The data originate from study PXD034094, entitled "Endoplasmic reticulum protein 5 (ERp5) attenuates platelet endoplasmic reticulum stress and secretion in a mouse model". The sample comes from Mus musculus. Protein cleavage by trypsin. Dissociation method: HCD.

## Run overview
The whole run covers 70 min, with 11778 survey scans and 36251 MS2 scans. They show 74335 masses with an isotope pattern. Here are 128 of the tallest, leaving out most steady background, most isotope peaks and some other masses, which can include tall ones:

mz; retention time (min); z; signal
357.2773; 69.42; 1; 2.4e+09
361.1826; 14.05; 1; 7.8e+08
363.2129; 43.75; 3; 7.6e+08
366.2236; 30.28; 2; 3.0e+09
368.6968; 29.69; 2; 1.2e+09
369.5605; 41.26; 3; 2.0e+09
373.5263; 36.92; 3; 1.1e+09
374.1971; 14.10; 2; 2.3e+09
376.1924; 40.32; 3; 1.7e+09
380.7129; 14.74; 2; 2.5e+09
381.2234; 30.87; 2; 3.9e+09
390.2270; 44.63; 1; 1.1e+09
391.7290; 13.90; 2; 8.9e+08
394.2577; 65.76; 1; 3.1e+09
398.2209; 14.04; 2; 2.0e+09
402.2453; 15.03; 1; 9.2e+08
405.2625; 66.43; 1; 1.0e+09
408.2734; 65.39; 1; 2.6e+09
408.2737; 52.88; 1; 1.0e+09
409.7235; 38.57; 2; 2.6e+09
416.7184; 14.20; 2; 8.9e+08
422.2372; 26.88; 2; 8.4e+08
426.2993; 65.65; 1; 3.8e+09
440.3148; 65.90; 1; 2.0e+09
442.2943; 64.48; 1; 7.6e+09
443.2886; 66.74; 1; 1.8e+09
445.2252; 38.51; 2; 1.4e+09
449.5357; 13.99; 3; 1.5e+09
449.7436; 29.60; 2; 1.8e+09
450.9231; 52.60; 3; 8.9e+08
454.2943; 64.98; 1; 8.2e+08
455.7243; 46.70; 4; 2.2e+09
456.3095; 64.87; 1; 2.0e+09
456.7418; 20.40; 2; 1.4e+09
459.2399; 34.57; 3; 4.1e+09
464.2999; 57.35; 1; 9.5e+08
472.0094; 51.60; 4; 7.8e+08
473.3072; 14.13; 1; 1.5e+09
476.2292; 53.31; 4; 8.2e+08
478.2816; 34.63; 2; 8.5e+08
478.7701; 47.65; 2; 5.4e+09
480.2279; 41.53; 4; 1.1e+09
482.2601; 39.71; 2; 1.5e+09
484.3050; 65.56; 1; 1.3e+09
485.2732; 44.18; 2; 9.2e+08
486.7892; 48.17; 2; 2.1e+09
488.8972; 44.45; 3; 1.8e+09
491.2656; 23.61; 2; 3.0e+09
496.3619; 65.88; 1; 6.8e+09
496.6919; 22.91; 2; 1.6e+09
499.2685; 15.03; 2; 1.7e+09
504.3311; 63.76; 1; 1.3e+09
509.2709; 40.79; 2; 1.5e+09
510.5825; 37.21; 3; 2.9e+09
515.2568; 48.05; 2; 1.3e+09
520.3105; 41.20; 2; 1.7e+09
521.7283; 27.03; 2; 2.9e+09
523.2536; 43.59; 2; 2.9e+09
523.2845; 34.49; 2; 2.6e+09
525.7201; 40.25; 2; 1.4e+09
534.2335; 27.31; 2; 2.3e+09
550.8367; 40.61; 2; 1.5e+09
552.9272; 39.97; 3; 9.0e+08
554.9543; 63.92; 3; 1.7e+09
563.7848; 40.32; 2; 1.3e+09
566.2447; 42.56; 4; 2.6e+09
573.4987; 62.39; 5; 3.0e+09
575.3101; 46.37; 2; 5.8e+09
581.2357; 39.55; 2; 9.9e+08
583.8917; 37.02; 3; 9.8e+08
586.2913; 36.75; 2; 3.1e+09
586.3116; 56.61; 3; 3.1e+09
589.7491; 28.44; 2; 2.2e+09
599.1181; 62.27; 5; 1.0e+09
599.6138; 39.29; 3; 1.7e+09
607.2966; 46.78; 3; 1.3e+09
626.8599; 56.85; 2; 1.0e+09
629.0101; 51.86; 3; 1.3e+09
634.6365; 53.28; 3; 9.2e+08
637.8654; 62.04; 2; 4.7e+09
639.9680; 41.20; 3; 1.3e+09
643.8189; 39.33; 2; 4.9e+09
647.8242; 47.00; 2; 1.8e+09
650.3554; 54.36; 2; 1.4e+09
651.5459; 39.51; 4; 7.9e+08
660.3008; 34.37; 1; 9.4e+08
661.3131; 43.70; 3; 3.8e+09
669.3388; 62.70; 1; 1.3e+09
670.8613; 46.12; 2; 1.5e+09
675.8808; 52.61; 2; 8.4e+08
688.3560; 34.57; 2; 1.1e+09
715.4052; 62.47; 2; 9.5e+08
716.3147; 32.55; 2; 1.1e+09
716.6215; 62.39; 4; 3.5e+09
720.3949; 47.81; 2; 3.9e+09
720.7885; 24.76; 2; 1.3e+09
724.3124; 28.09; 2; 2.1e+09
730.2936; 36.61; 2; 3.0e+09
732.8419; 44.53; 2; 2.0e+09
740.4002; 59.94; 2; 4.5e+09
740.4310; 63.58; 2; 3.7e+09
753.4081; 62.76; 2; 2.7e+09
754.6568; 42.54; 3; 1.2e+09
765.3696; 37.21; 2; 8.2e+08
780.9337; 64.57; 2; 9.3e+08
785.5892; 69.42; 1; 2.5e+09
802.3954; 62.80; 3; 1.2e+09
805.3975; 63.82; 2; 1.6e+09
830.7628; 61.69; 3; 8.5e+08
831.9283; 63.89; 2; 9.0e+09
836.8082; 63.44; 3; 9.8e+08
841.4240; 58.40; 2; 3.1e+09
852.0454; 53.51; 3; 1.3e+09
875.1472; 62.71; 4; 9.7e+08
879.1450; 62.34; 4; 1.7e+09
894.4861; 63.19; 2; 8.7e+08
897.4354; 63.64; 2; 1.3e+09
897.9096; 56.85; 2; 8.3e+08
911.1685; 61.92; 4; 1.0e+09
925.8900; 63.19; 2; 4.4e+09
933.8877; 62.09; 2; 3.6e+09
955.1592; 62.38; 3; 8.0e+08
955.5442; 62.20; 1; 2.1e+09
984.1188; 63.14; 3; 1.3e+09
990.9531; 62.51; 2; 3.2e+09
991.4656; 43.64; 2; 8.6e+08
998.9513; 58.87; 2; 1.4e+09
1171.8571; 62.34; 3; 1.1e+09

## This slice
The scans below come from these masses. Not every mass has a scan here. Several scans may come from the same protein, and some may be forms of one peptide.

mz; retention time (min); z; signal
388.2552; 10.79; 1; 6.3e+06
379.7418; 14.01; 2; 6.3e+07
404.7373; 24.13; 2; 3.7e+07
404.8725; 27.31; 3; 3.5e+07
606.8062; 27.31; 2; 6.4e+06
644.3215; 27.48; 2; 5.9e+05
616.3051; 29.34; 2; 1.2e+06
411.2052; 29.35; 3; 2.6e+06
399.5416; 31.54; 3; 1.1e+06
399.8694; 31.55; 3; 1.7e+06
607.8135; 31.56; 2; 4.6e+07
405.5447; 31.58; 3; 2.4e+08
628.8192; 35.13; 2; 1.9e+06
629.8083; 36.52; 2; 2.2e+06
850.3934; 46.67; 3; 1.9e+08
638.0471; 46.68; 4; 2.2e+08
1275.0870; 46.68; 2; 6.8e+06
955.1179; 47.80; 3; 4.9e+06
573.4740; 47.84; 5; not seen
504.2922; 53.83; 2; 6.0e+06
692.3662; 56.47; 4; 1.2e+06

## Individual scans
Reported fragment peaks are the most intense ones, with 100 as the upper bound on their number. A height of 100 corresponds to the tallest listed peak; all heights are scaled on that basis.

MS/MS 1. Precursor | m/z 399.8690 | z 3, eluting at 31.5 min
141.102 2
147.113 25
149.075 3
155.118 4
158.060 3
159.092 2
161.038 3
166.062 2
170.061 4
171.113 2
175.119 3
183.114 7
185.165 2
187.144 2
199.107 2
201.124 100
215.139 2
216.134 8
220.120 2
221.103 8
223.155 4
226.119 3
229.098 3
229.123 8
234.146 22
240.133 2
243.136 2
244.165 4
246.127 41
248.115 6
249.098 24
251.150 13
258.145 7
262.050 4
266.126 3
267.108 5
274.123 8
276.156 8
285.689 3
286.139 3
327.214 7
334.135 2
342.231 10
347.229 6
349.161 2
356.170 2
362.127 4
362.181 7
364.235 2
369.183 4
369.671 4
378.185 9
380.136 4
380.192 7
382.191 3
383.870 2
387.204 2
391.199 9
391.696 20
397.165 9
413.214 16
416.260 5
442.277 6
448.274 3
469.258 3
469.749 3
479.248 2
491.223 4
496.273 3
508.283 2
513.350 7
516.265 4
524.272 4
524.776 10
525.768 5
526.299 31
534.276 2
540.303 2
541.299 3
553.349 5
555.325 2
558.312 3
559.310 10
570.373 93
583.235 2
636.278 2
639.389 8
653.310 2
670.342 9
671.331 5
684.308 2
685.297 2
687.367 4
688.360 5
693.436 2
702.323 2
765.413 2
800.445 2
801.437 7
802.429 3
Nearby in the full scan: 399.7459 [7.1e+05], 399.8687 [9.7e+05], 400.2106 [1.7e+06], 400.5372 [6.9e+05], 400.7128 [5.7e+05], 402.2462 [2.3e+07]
Candidate sequences: {"MQHLEQ(-nh3)TLSK": "75%"}
Fragment ions:
147.113 y1
234.146 y2
347.229 y3
448.274 y4
559.310 y5
801.437 y7
469.749 y8++
397.165 b3
216.134 y2-H2O
541.299 y5-H2O
670.342 y6-H2O
671.331 y6-NH3
524.776 y9-H2O++
380.136 b3-NH3

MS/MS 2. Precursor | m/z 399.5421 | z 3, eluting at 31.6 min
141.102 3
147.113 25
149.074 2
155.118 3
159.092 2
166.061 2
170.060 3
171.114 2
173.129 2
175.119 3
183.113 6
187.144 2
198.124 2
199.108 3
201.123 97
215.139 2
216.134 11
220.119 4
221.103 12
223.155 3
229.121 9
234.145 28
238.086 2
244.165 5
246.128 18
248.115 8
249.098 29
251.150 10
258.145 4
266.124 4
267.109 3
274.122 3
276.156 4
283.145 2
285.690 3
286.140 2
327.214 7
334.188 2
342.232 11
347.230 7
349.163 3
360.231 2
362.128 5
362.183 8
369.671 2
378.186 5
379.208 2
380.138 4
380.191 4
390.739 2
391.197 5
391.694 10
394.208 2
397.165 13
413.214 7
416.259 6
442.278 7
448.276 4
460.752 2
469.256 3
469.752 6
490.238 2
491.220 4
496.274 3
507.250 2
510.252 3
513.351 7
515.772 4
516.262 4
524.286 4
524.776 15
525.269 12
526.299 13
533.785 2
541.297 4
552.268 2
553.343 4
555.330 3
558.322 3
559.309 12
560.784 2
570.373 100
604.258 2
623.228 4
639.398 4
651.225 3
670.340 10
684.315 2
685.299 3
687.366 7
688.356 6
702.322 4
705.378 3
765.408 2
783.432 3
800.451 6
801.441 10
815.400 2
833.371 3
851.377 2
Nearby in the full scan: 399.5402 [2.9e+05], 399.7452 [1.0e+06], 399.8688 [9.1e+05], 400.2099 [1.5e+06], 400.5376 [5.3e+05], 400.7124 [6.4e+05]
Candidate sequences: {"MQHLE(-h2o)QTLSK": "85%"}
Fragment ions:
147.113 y1
234.145 y2
347.230 y3
448.276 y4
687.366 y6
800.451 y7
469.256 y8++
397.165 b3
510.252 b4
216.134 y2-H2O
558.322 y5-H2O
559.309 y5-NH3
670.340 y6-NH3
783.432 y7-NH3
524.286 y9-H2O++
524.776 y9-NH3++
380.138 b3-NH3
604.258 b5-NH3
362.183 internal HLE(-h2o)
379.208 internal QHL
490.238 internal QHLE(-h2o)

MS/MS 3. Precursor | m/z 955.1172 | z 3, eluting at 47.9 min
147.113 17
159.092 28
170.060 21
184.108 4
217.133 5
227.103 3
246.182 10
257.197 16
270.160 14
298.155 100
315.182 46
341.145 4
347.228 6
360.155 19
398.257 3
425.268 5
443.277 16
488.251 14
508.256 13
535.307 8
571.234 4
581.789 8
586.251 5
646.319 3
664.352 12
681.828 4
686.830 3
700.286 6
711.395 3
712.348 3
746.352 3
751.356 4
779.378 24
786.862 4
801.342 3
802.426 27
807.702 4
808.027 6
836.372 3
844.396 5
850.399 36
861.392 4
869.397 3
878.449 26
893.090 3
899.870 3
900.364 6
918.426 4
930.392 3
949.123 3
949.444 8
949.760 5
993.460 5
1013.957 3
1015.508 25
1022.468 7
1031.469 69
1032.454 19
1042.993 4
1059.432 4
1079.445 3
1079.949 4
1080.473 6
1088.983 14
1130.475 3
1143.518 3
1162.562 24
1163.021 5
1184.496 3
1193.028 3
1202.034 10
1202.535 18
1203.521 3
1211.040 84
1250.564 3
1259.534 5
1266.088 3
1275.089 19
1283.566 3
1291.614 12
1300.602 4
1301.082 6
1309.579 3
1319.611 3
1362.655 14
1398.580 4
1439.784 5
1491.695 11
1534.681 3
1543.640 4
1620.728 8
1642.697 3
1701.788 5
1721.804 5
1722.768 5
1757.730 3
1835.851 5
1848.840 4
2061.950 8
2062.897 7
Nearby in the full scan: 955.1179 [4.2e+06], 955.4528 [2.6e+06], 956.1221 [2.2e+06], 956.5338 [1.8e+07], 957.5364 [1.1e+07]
Candidate sequences: {"WKKPFDPENTEEAEFHVDESTTVK": "99%"}
Fragment ions:
147.113 y1
246.182 y2
347.228 y3
535.307 y5
664.352 y6
779.378 y7
878.449 y8
1015.508 y9
508.256 y9++
1162.562 y10
581.789 y10++
1291.614 y11
646.319 y11++
1362.655 y12
681.828 y12++
1491.695 y13
746.352 y13++
1620.728 y14
1721.804 y15
861.392 y15++
1835.851 y16
918.426 y16++
2061.950 y18
1031.469 y18++
1088.983 y19++
1211.040 y21++
1275.089 y22++
850.399 y22+++
893.090 y23+++
315.182 b2
443.277 b3
802.426 b6
686.830 b11++
751.356 b12++
786.862 b13++
1701.788 b14
1848.840 b15
993.460 b16++
1042.993 b17++
1309.579 b22++
1022.468 y18-H2O++
1080.473 y19-NH3++
1202.034 y21-H2O++
1202.535 y21-NH3++
1266.088 y22-H2O++
298.155 b2-NH3
425.268 b3-H2O
1250.564 b21-NH3++
1300.602 b22-H2O++
1301.082 b22-NH3++
949.123 prec-H2O+++
949.444 prec-NH3+++
227.103 internal PE
257.197 internal KK
341.145 internal PEN
360.155 internal PFD
488.251 internal KPFD
571.234 internal PENTE
586.251 internal PFDPE
159.092 immonium W

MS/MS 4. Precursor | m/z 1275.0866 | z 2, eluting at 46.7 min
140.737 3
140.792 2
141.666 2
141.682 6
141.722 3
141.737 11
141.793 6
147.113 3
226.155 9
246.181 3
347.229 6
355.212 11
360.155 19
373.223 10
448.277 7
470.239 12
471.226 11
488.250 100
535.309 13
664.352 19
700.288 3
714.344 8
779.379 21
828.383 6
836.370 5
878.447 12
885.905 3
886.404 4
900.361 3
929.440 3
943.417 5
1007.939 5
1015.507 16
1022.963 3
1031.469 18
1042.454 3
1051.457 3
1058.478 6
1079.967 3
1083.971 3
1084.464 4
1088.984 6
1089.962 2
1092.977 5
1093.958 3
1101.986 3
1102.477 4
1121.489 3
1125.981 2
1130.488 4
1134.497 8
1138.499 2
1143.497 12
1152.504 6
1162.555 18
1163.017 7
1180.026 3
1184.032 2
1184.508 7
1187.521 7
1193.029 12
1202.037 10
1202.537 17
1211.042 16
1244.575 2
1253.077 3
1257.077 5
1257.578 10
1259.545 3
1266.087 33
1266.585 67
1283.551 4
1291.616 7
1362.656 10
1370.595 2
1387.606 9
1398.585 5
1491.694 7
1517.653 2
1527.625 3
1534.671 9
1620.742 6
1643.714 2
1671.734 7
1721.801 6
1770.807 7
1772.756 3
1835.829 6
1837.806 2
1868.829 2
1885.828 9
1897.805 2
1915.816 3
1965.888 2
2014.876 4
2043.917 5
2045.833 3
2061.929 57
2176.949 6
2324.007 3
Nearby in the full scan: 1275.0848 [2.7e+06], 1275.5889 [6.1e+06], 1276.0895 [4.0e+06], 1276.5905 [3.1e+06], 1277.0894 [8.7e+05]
Relative to scan 3, this peptide measures about 314.17 Da lighter. Shared peaks include scan 3's y13, y14, y15, y16, y18, y18++, y19++ and y21++. Shifted by that mass, divided by the ion's charge: scan 3's b6 to 488.250 (b4 here), b14 to 1387.606 (b12 here), b15 to 1534.671 (b13 here), b16++ to 836.370 (b14++ here), b17++ to 885.905 (b15++ here).
Candidate sequences: {"KPFDPENTEEAEFHVDESTTVK": "99%"}
Fragment ions:
147.113 y1
246.181 y2
347.229 y3
448.277 y4
535.309 y5
664.352 y6
779.379 y7
878.447 y8
1015.507 y9
1291.616 y11
1362.656 y12
1491.694 y13
1620.742 y14
1721.801 y15
1835.829 y16
2061.929 y18
1031.469 y18++
2176.949 y19
1088.984 y19++
2324.007 y20
1211.042 y21++
226.155 b2
373.223 b3
488.250 b4
714.344 b6
828.383 b7
929.440 b8
1058.478 b9
1187.521 b10
1387.606 b12
1534.671 b13
1671.734 b14
836.370 b14++
1770.807 b15
885.905 b15++
1885.828 b16
943.417 b16++
2014.876 b17
1007.939 b17++
1051.457 b18++
1101.986 b19++
1152.504 b20++
1202.037 b21++
2043.917 y18-H2O
1022.963 y18-NH3++
1079.967 y19-H2O++
1202.537 y21-NH3++
355.212 b3-H2O
470.239 b4-H2O
471.226 b4-NH3
1517.653 b13-NH3
1042.454 b18-H2O++
1092.977 b19-H2O++
1143.497 b20-H2O++
1193.029 b21-H2O++
1266.087 prec-H2O++
1266.585 prec-NH3++
360.155 internal PFD
886.404 b15++ iso1

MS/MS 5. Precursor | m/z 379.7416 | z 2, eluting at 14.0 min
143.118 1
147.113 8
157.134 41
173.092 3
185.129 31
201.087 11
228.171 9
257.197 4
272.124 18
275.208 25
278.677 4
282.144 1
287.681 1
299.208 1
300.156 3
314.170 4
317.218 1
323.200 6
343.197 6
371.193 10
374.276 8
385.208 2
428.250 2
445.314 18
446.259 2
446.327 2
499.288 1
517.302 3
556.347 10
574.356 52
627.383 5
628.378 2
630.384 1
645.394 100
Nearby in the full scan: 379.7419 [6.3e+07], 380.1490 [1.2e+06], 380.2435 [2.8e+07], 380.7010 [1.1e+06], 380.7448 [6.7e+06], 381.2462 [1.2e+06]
Candidate sequences: {"IAEAVKK": "99%"}
Fragment ions:
147.113 y1
275.208 y2
374.276 y3
445.314 y4
574.356 y5
287.681 y5++
645.394 y6
323.200 y6++
185.129 b2
314.170 b3
385.208 b4
257.197 y2-H2O
556.347 y5-H2O
278.677 y5-H2O++
627.383 y6-H2O
157.134 a2
173.092 internal AE-CO
201.087 internal AE
228.171 internal VK
272.124 internal AEA
282.144 internal EAV-H2O
299.208 internal AVK
300.156 internal EAV
371.193 internal AEAV
428.250 internal EAVK

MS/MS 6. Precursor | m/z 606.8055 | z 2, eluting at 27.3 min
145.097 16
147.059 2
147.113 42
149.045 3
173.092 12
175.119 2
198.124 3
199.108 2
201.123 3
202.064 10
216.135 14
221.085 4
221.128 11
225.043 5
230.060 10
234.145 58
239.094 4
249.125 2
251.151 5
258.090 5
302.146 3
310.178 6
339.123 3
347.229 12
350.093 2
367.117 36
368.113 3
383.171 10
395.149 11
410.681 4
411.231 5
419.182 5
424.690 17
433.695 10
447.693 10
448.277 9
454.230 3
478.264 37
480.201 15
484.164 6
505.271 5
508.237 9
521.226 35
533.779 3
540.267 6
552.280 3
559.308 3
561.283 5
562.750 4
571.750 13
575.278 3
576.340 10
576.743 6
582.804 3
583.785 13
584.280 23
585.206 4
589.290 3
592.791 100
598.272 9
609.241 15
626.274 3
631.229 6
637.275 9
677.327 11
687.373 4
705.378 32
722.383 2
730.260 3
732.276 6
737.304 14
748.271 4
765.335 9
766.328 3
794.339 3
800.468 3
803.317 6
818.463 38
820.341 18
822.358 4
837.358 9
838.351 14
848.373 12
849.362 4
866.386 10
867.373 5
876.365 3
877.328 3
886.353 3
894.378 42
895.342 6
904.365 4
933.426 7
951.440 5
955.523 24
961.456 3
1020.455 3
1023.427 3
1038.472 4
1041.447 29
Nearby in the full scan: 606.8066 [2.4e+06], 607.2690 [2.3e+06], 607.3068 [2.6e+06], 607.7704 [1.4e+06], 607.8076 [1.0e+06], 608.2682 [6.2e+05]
Candidate sequences: unknown

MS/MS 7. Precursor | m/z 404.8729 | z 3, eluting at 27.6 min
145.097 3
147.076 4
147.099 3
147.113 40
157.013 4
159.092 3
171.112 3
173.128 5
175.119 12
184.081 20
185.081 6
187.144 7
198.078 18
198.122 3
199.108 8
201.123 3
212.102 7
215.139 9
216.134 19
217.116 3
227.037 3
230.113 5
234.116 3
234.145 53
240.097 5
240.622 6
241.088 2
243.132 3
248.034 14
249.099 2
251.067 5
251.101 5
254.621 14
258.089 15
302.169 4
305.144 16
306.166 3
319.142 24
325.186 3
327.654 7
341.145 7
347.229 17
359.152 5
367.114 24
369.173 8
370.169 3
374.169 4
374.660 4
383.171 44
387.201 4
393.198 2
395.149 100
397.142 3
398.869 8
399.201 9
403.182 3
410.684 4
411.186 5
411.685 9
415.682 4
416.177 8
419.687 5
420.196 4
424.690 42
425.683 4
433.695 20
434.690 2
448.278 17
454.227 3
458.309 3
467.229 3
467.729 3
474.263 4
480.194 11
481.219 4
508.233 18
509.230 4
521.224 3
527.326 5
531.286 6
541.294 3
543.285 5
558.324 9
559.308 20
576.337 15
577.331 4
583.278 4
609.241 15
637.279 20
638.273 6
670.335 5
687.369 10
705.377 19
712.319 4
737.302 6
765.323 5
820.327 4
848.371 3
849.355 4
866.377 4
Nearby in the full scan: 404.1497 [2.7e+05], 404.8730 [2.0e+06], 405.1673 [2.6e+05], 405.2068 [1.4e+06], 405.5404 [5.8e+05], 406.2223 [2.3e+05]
Candidate sequences: unassigned

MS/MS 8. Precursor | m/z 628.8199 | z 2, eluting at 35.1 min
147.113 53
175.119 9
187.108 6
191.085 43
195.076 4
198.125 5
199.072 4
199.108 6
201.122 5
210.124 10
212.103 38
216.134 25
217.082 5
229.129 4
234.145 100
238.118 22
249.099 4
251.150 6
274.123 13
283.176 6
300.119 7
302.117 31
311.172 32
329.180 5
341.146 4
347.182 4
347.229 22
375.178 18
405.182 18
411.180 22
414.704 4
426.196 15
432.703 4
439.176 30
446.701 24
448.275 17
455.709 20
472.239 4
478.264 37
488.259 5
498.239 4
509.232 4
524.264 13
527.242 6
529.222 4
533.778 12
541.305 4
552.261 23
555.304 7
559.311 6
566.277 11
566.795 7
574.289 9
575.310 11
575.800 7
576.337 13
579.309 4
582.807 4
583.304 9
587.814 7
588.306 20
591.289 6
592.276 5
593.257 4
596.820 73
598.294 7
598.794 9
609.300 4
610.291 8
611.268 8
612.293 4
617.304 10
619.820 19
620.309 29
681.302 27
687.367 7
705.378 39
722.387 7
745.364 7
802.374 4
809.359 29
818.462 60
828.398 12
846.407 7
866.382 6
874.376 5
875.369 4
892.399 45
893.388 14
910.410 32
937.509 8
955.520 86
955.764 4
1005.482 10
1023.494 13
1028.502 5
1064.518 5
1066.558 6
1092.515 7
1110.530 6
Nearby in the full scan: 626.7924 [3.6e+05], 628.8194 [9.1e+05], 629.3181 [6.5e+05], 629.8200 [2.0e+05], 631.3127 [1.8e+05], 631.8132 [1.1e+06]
Compared with scan 2, this peptide measures about 60.02 Da heavier. The peaks in common include scan 2's y1, y2, y3 and y4.
Candidate sequences: {"(+26)-M(ox)QHLEQTLSK": "75%"}
Fragment ions:
147.113 y1
234.145 y2
347.229 y3
448.275 y4
576.337 y5
705.378 y6
818.462 y7
955.520 y8
478.264 y8++
302.117 b2
439.176 b3
552.261 b4
681.302 b5
809.359 b6
405.182 b6++
910.410 b7
455.709 b7++
1023.494 b8
1110.530 b9
216.134 y2-H2O
559.311 y5-NH3
687.367 y6-H2O
937.509 y8-H2O
1066.558 y9-NH3
533.778 y9-NH3++
238.118 b2-CH4SO
375.178 b3-CH4SO
488.259 b4-CH4SO
617.304 b5-CH4SO
745.364 b6-CH4SO
846.407 b7-CH4SO
892.399 b7-H2O
893.388 b7-NH3
446.701 b7-H2O++
1005.482 b8-H2O
1092.515 b9-H2O
274.123 a2
411.180 a3
524.264 a4
596.820 prec-CH4SO++
619.820 prec-H2O++
620.309 prec-NH3++
201.122 internal LS
251.150 internal HL
472.239 internal LEQT

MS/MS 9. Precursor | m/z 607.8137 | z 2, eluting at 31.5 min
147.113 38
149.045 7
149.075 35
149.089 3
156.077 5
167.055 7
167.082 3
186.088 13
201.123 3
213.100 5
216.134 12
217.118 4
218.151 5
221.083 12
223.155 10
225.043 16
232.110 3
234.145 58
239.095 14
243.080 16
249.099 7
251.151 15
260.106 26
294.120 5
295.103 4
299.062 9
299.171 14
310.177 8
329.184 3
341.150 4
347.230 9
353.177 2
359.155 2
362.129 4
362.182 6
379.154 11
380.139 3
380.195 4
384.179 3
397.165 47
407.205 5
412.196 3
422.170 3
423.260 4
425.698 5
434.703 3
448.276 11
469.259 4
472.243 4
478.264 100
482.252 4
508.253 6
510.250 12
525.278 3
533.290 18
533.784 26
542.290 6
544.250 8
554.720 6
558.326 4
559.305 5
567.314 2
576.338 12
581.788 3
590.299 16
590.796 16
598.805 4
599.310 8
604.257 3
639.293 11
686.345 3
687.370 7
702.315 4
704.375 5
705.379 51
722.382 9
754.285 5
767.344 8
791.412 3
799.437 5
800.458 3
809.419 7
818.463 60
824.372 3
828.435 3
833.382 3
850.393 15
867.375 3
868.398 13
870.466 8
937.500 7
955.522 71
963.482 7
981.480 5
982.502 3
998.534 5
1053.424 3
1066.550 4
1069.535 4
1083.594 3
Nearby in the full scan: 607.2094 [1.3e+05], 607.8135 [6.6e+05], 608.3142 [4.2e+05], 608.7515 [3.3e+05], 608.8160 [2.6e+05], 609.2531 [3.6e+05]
Compared with scan 2, the neutral mass is about 18.01 Da heavier. The peaks in common include scan 2's b3, b4, y1, y2, y3 and y4. Shifted by that mass, divided by the ion's charge: scan 2's y6 to 705.379, y7 to 818.463, y8++ to 478.264.
Candidate sequences: {"MQHLEQTLSK": "99%"}
Fragment ions:
147.113 y1
234.145 y2
347.230 y3
448.276 y4
576.338 y5
705.379 y6
818.463 y7
955.522 y8
478.264 y8++
542.290 y9++
260.106 b2
397.165 b3
510.250 b4
639.293 b5
767.344 b6
384.179 b6++
868.398 b7
434.703 b7++
981.480 b8
216.134 y2-H2O
217.118 y2-NH3
558.326 y5-H2O
559.305 y5-NH3
687.370 y6-H2O
800.458 y7-H2O
469.259 y8-H2O++
1066.550 y9-NH3
533.290 y9-H2O++
533.784 y9-NH3++
243.080 b2-NH3
379.154 b3-H2O
380.139 b3-NH3
850.393 b7-H2O
425.698 b7-H2O++
963.482 b8-H2O
232.110 a2
482.252 a4
598.805 prec-H2O++
201.123 internal LS
223.155 internal HL-CO
251.151 internal HL
359.155 internal EQT
362.182 internal HLE-H2O
380.195 internal HLE
472.243 internal LEQT
508.253 internal QHLE

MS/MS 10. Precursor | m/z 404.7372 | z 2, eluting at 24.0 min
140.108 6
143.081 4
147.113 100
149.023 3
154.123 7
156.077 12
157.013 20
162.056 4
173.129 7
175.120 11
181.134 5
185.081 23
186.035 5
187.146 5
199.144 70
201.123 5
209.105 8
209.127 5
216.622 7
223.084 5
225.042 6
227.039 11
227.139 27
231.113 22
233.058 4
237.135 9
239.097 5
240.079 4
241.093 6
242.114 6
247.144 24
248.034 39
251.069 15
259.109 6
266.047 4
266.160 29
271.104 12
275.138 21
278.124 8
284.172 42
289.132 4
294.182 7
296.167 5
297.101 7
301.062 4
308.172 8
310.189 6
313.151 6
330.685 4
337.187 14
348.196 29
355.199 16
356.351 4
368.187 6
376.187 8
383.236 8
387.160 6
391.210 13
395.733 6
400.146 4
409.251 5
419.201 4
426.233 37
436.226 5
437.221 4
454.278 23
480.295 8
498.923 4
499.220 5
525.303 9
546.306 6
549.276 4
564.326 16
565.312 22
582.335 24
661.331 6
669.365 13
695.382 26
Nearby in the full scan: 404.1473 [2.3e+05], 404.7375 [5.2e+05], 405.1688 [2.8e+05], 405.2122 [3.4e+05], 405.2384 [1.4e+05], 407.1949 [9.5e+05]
Candidate sequences: {"(+26)-LSQAVHK": "85%"}
Fragment ions:
147.113 y1
284.172 y2
383.236 y3
454.278 y4
582.335 y5
669.365 y6
140.108 b1
227.139 b2
355.199 b3
426.233 b4
525.303 b5
266.160 y2-H2O
565.312 y5-NH3
209.127 b2-H2O
337.187 b3-H2O
199.144 a2
395.733 prec-H2O++
237.135 internal VH
308.172 internal AVH

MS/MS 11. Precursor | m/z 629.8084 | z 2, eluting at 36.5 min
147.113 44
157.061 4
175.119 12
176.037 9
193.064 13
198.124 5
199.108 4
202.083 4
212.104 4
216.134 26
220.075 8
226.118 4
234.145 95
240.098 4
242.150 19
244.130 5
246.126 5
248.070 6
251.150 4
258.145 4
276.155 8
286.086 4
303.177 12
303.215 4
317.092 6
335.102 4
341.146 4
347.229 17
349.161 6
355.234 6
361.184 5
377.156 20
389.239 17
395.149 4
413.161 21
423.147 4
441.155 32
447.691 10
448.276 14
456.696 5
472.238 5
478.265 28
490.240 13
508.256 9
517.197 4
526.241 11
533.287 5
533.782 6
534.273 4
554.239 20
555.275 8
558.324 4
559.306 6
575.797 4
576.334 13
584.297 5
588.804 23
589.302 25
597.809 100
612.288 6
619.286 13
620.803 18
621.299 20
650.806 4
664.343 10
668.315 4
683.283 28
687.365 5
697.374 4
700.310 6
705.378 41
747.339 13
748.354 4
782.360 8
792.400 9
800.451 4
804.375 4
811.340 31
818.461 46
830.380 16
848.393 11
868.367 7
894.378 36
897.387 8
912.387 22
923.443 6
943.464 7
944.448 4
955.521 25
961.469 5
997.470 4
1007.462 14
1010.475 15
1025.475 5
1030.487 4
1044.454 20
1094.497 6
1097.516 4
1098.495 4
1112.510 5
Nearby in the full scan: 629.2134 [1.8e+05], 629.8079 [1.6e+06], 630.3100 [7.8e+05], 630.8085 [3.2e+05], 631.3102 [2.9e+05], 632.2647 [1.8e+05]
Relative to scan 9, this peptide measures about 43.99 Da heavier. Recurring here: scan 9's y2, y3, y4, y5, y6, y7, y8 and y8++. Moved by the same mass: scan 9's b3 to 441.155, b4 to 554.239, b5 to 683.283, b6 to 811.340, b7 to 912.387.
Candidate sequences: {"(fo)-M(ox)QHLEQTLSK": "85%"}
Fragment ions:
147.113 y1
234.145 y2
347.229 y3
448.276 y4
576.334 y5
705.378 y6
818.461 y7
955.521 y8
478.265 y8++
176.037 b1
441.155 b3
554.239 b4
683.283 b5
811.340 b6
912.387 b7
456.696 b7++
1025.475 b8
1112.510 b9
216.134 y2-H2O
558.324 y5-H2O
559.306 y5-NH3
687.365 y6-H2O
800.451 y7-H2O
533.287 y9-H2O++
533.782 y9-NH3++
240.098 b2-CH4SO
286.086 b2-H2O
377.156 b3-CH4SO
423.147 b3-H2O
490.240 b4-CH4SO
619.286 b5-CH4SO
747.339 b6-CH4SO
848.393 b7-CH4SO
894.378 b7-H2O
447.691 b7-H2O++
961.469 b8-CH4SO
1007.462 b8-H2O
1094.497 b9-H2O
413.161 a3
526.241 a4
997.470 a8
597.809 prec-CH4SO++
620.803 prec-H2O++
621.299 prec-NH3++
251.150 internal HL
472.238 internal LEQT

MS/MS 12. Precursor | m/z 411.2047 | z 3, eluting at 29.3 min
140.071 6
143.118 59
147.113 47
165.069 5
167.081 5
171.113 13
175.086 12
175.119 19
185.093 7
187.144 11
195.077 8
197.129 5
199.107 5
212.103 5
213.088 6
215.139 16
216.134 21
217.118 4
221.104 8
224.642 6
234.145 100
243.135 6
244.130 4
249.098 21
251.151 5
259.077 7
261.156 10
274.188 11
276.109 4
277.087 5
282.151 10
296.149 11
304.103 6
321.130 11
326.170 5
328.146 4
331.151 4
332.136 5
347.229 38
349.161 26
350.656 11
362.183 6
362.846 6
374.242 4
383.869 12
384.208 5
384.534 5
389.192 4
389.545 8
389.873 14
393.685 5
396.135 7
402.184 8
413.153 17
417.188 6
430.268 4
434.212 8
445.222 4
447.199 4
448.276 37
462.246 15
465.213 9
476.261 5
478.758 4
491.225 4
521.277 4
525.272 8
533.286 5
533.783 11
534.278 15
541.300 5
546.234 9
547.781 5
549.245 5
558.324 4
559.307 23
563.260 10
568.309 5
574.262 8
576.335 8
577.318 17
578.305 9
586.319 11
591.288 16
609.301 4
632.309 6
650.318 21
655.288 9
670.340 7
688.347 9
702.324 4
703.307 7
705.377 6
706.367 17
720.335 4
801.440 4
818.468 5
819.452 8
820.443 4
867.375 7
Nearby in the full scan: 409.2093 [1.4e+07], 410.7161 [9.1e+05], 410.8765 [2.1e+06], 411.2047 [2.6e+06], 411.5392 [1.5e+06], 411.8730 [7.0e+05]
Relative to scan 9, the neutral mass is about 16.98 Da heavier. Recurring here: scan 9's y1, y2, y3 and y4.
Candidate sequences: {"M(ox)QHLEQ(deam)TLSK": "95%"}
Fragment ions:
147.113 y1
234.145 y2
347.229 y3
448.276 y4
224.642 y4++
577.318 y5
706.367 y6
819.452 y7
478.758 y8++
655.288 b5
328.146 b5++
216.134 y2-H2O
217.118 y2-NH3
430.268 y4-H2O
559.307 y5-H2O
688.347 y6-H2O
801.440 y7-H2O
533.783 y9-H2O++
534.278 y9-NH3++
212.103 b2-CH4SO
259.077 b2-NH3
349.161 b3-CH4SO
396.135 b3-NH3
462.246 b4-CH4SO
591.288 b5-CH4SO
720.335 b6-CH4SO
867.375 b7-H2O
491.225 b8-NH3++
389.873 prec-CH4SO+++

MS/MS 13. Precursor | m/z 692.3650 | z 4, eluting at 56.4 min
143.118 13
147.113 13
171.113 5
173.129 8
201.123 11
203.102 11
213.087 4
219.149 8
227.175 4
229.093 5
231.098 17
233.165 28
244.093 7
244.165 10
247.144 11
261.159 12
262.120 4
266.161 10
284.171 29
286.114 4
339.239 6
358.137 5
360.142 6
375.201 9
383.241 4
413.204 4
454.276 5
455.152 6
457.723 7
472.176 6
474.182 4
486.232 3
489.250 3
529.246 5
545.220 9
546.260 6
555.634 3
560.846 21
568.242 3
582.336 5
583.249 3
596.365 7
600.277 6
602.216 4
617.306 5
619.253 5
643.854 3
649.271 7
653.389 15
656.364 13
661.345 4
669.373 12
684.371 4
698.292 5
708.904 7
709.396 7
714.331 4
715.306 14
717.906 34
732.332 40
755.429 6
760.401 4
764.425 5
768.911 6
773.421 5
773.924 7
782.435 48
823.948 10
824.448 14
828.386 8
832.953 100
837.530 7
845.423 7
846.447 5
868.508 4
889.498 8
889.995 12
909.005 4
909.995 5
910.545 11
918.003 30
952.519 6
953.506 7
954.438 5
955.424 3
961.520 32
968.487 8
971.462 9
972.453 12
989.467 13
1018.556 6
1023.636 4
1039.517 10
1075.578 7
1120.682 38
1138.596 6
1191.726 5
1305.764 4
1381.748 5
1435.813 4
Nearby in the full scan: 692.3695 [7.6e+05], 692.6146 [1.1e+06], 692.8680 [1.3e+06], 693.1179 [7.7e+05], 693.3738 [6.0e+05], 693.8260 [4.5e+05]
Relative to scan 10, the neutral mass is about 1957.97 Da heavier. Recurring here: that scan's y1, y2, y3, y4, y5 and y6.
Candidate sequences: {"IFNNGADLSGITEENAPLKLSQAVHK": "99%"}
Fragment ions:
147.113 y1
284.171 y2
383.241 y3
454.276 y4
582.336 y5
669.373 y6
910.545 y8
1023.636 y9
1120.682 y10
560.846 y10++
1191.726 y11
596.365 y11++
1305.764 y12
653.389 y12++
717.906 y13++
782.435 y14++
832.953 y15++
555.634 y15+++
889.498 y16++
918.003 y17++
961.520 y18++
1075.578 y20++
261.159 b2
375.201 b3
489.250 b4
546.260 b5
617.306 b6
732.332 b7
845.423 b8
989.467 b10
266.161 y2-H2O
708.904 y13-H2O++
709.396 y13-NH3++
773.421 y14-H2O++
773.924 y14-NH3++
823.948 y15-H2O++
824.448 y15-NH3++
909.005 y17-H2O++
952.519 y18-H2O++
529.246 b5-NH3
600.277 b6-NH3
714.331 b7-H2O
715.306 b7-NH3
828.386 b8-NH3
971.462 b10-H2O
972.453 b10-NH3
233.165 a2
143.118 internal GI-CO
171.113 internal GI
173.129 internal LS-CO
201.123 internal LS
203.102 internal TE-CO
213.087 internal TE-H2O
229.093 internal NN
231.098 internal TE
244.093 internal EN
262.120 internal FN
286.114 internal NNG
339.239 internal PLK
358.137 internal NGAD
360.142 internal TEE
474.182 internal TEEN
889.995 y16++ iso1

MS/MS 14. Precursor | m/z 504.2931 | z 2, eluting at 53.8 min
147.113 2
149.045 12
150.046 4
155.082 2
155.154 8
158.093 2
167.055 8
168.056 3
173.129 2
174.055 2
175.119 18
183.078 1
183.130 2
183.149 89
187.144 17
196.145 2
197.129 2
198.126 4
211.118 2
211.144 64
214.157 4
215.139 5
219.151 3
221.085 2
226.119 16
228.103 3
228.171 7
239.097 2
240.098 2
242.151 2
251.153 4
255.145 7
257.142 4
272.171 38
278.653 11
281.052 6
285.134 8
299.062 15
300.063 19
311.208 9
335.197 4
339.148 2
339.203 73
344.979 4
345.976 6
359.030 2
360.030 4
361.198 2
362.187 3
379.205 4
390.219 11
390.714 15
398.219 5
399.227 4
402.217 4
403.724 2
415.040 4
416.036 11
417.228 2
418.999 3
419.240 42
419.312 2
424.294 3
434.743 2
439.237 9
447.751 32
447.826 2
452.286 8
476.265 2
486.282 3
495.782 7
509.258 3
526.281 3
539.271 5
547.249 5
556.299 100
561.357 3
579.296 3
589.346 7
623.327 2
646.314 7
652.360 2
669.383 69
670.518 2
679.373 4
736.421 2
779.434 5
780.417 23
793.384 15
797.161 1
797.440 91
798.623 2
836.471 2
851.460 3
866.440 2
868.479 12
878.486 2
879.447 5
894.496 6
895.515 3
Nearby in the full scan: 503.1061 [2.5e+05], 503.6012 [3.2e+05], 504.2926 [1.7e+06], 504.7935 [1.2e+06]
Candidate sequences: {"(+26)-LAQIHFPR": "90%"}
Fragment ions:
175.119 y1
272.171 y2
419.240 y3
556.299 y4
278.653 y4++
669.383 y5
335.197 y5++
797.440 y6
399.227 y6++
868.479 y7
434.743 y7++
211.144 b2
339.203 b3
452.286 b4
589.346 b5
736.421 b6
158.093 y1-NH3
255.145 y2-NH3
402.217 y3-NH3
539.271 y4-NH3
652.360 y5-NH3
780.417 y6-NH3
390.714 y6-NH3++
851.460 y7-NH3
183.149 a2
311.208 a3
424.294 a4
495.782 prec-NH3++
214.157 internal QI-CO
242.151 internal QI
251.153 internal IH
257.142 internal HF-CO
285.134 internal HF
398.219 internal IHF
526.281 internal QIHF

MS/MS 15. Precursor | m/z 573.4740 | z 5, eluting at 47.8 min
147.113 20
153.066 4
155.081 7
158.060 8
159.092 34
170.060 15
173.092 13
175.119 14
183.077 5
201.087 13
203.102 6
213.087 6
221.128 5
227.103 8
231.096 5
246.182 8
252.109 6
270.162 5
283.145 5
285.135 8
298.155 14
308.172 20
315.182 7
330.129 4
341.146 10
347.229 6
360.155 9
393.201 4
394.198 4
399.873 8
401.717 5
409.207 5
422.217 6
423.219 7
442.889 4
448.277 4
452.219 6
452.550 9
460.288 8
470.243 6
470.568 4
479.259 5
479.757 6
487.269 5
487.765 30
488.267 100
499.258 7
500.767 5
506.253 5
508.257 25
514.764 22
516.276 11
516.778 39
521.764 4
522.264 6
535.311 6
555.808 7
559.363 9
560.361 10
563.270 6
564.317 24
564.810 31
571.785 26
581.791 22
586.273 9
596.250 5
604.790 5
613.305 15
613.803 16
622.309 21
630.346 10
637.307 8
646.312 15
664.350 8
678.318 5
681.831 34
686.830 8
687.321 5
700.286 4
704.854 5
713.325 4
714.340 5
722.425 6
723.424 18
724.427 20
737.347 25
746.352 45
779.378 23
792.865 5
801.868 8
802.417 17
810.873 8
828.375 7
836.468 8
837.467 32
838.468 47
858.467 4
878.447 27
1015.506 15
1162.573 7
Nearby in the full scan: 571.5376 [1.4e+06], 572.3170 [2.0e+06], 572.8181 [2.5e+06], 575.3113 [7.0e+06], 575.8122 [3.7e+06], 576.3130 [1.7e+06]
The same neutral mass as scan 3, at another charge and at about the same time. Recurring here: that scan's y8, y9, y9++, y10, y10++, y11++, y12++ and y13++.
Candidate sequences: {"WKKPFDPENTEEAEFHVDESTTVK": "99%"}
Fragment ions:
147.113 y1
246.182 y2
347.229 y3
448.277 y4
535.311 y5
664.350 y6
779.378 y7
878.447 y8
1015.506 y9
508.257 y9++
1162.573 y10
581.791 y10++
646.312 y11++
681.831 y12++
746.352 y13++
810.873 y14++
315.182 b2
401.717 b6++
514.764 b8++
571.785 b9++
622.309 b10++
686.830 b11++
637.307 y11-H2O++
737.347 y13-H2O++
801.868 y14-H2O++
298.155 b2-NH3
393.201 b6-NH3++
506.253 b8-NH3++
563.270 b9-NH3++
613.305 b10-H2O++
678.318 b11-NH3++
173.092 internal EA-CO
183.077 internal EA-H2O
201.087 internal EA
203.102 internal TT
213.087 internal DP
227.103 internal PE
231.096 internal TE
285.135 internal FH
330.129 internal EEA
341.146 internal PEN
360.155 internal PFD
159.092 immonium W
613.803 b10-H2O++ iso1

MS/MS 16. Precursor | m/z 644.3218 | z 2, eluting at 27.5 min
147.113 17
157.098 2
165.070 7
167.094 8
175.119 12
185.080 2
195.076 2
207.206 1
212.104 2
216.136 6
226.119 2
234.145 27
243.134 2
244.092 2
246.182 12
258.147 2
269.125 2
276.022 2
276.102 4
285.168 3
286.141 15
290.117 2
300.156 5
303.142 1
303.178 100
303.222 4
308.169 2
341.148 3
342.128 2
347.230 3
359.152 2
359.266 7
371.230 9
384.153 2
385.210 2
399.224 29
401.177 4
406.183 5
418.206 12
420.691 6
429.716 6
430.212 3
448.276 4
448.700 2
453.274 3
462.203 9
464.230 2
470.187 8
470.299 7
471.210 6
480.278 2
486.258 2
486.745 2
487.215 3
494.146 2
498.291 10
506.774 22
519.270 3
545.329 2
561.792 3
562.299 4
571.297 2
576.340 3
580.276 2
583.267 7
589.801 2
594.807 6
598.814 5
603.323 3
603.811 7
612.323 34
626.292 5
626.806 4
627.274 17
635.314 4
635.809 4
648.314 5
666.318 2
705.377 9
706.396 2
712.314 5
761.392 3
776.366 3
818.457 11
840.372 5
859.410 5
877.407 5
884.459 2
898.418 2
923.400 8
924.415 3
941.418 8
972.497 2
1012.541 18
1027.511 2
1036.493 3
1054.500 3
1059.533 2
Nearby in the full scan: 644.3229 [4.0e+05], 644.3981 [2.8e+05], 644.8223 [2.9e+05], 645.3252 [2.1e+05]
Compared with scan 11, this peptide measures about 29.03 Da heavier. The peaks in common include scan 11's y1, y2, y3, y4, y5, y6 and y7. Moved by the same mass: that scan's b3 to 470.187, b4 to 583.267, b5 to 712.314, b6 to 840.372, b7 to 941.418.
Candidate sequences: {"M(ox)QH(cam)LEQTLSK": "90%"}
Fragment ions:
147.113 y1
234.145 y2
347.230 y3
448.276 y4
576.340 y5
705.377 y6
818.457 y7
1012.541 y8
506.774 y8++
276.102 b2
470.187 b3
583.267 b4
712.314 b5
840.372 b6
420.691 b6++
941.418 b7
471.210 b7++
1054.500 b8
216.136 y2-H2O
561.792 y9-H2O++
562.299 y9-NH3++
212.104 b2-CH4SO
406.183 b3-CH4SO
519.270 b4-CH4SO
648.314 b5-CH4SO
776.366 b6-CH4SO
923.400 b7-H2O
462.203 b7-H2O++
1036.493 b8-H2O
612.323 prec-CH4SO++
635.314 prec-H2O++
635.809 prec-NH3++

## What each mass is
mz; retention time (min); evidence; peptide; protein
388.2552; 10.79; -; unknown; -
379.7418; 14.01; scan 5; IAEAVKK; Serpina1a (or a close relative)
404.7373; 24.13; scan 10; (+26)-LSQAVHK; Serpina1a (or a close relative)
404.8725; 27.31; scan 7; unknown; -
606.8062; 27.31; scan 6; unknown; -
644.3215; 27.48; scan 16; M(ox)QH(cam)LEQTLSK; Serpina1a (or a close relative)
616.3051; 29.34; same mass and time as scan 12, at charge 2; M(ox)QHLEQ(deam)TLSK; Serpina1a (or a close relative)
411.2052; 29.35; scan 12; M(ox)QHLEQ(deam)TLSK; Serpina1a (or a close relative)
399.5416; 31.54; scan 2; MQHLE(-h2o)QTLSK; Serpina1a (or a close relative)
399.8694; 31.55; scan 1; MQHLEQ(-nh3)TLSK (uncertain); Serpina1a (or a close relative), if the peptide is right
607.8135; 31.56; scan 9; MQHLEQTLSK; Serpina1a (or a close relative)
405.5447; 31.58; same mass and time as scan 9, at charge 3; MQHLEQTLSK; Serpina1a (or a close relative)
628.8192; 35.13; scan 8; (+26)-M(ox)QHLEQTLSK (uncertain); Serpina1a (or a close relative), if the peptide is right
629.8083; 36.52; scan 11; (fo)-M(ox)QHLEQTLSK; Serpina1a (or a close relative)
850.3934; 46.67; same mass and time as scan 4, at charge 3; KPFDPENTEEAEFHVDESTTVK; Serpina1a (or a close relative)
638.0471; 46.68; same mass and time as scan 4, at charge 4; KPFDPENTEEAEFHVDESTTVK; Serpina1a (or a close relative)
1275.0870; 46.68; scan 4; KPFDPENTEEAEFHVDESTTVK; Serpina1a (or a close relative)
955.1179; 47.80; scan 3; WKKPFDPENTEEAEFHVDESTTVK; Serpina1a (or a close relative)
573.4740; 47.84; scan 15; WKKPFDPENTEEAEFHVDESTTVK; Serpina1a (or a close relative)
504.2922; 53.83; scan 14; (+26)-LAQIHFPR; Serpina1a (or a close relative)
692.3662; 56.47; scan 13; IFNNGADLSGITEENAPLKLSQAVHK; Serpina1a (or a close relative)

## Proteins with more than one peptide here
- Scans 2, 3, 4, 5, 9, 10, 11, 12, 13, 14, 15 and 16: 7 peptides of Alpha-1-antitrypsin 1-1 (Serpina1a, P07758). These scans cover residues 187-193, 212-235, 278-287, 301-308 and 329-354 of its 413 residues. Each could also come from a close relative. Scans 1 and 8 may belong here too.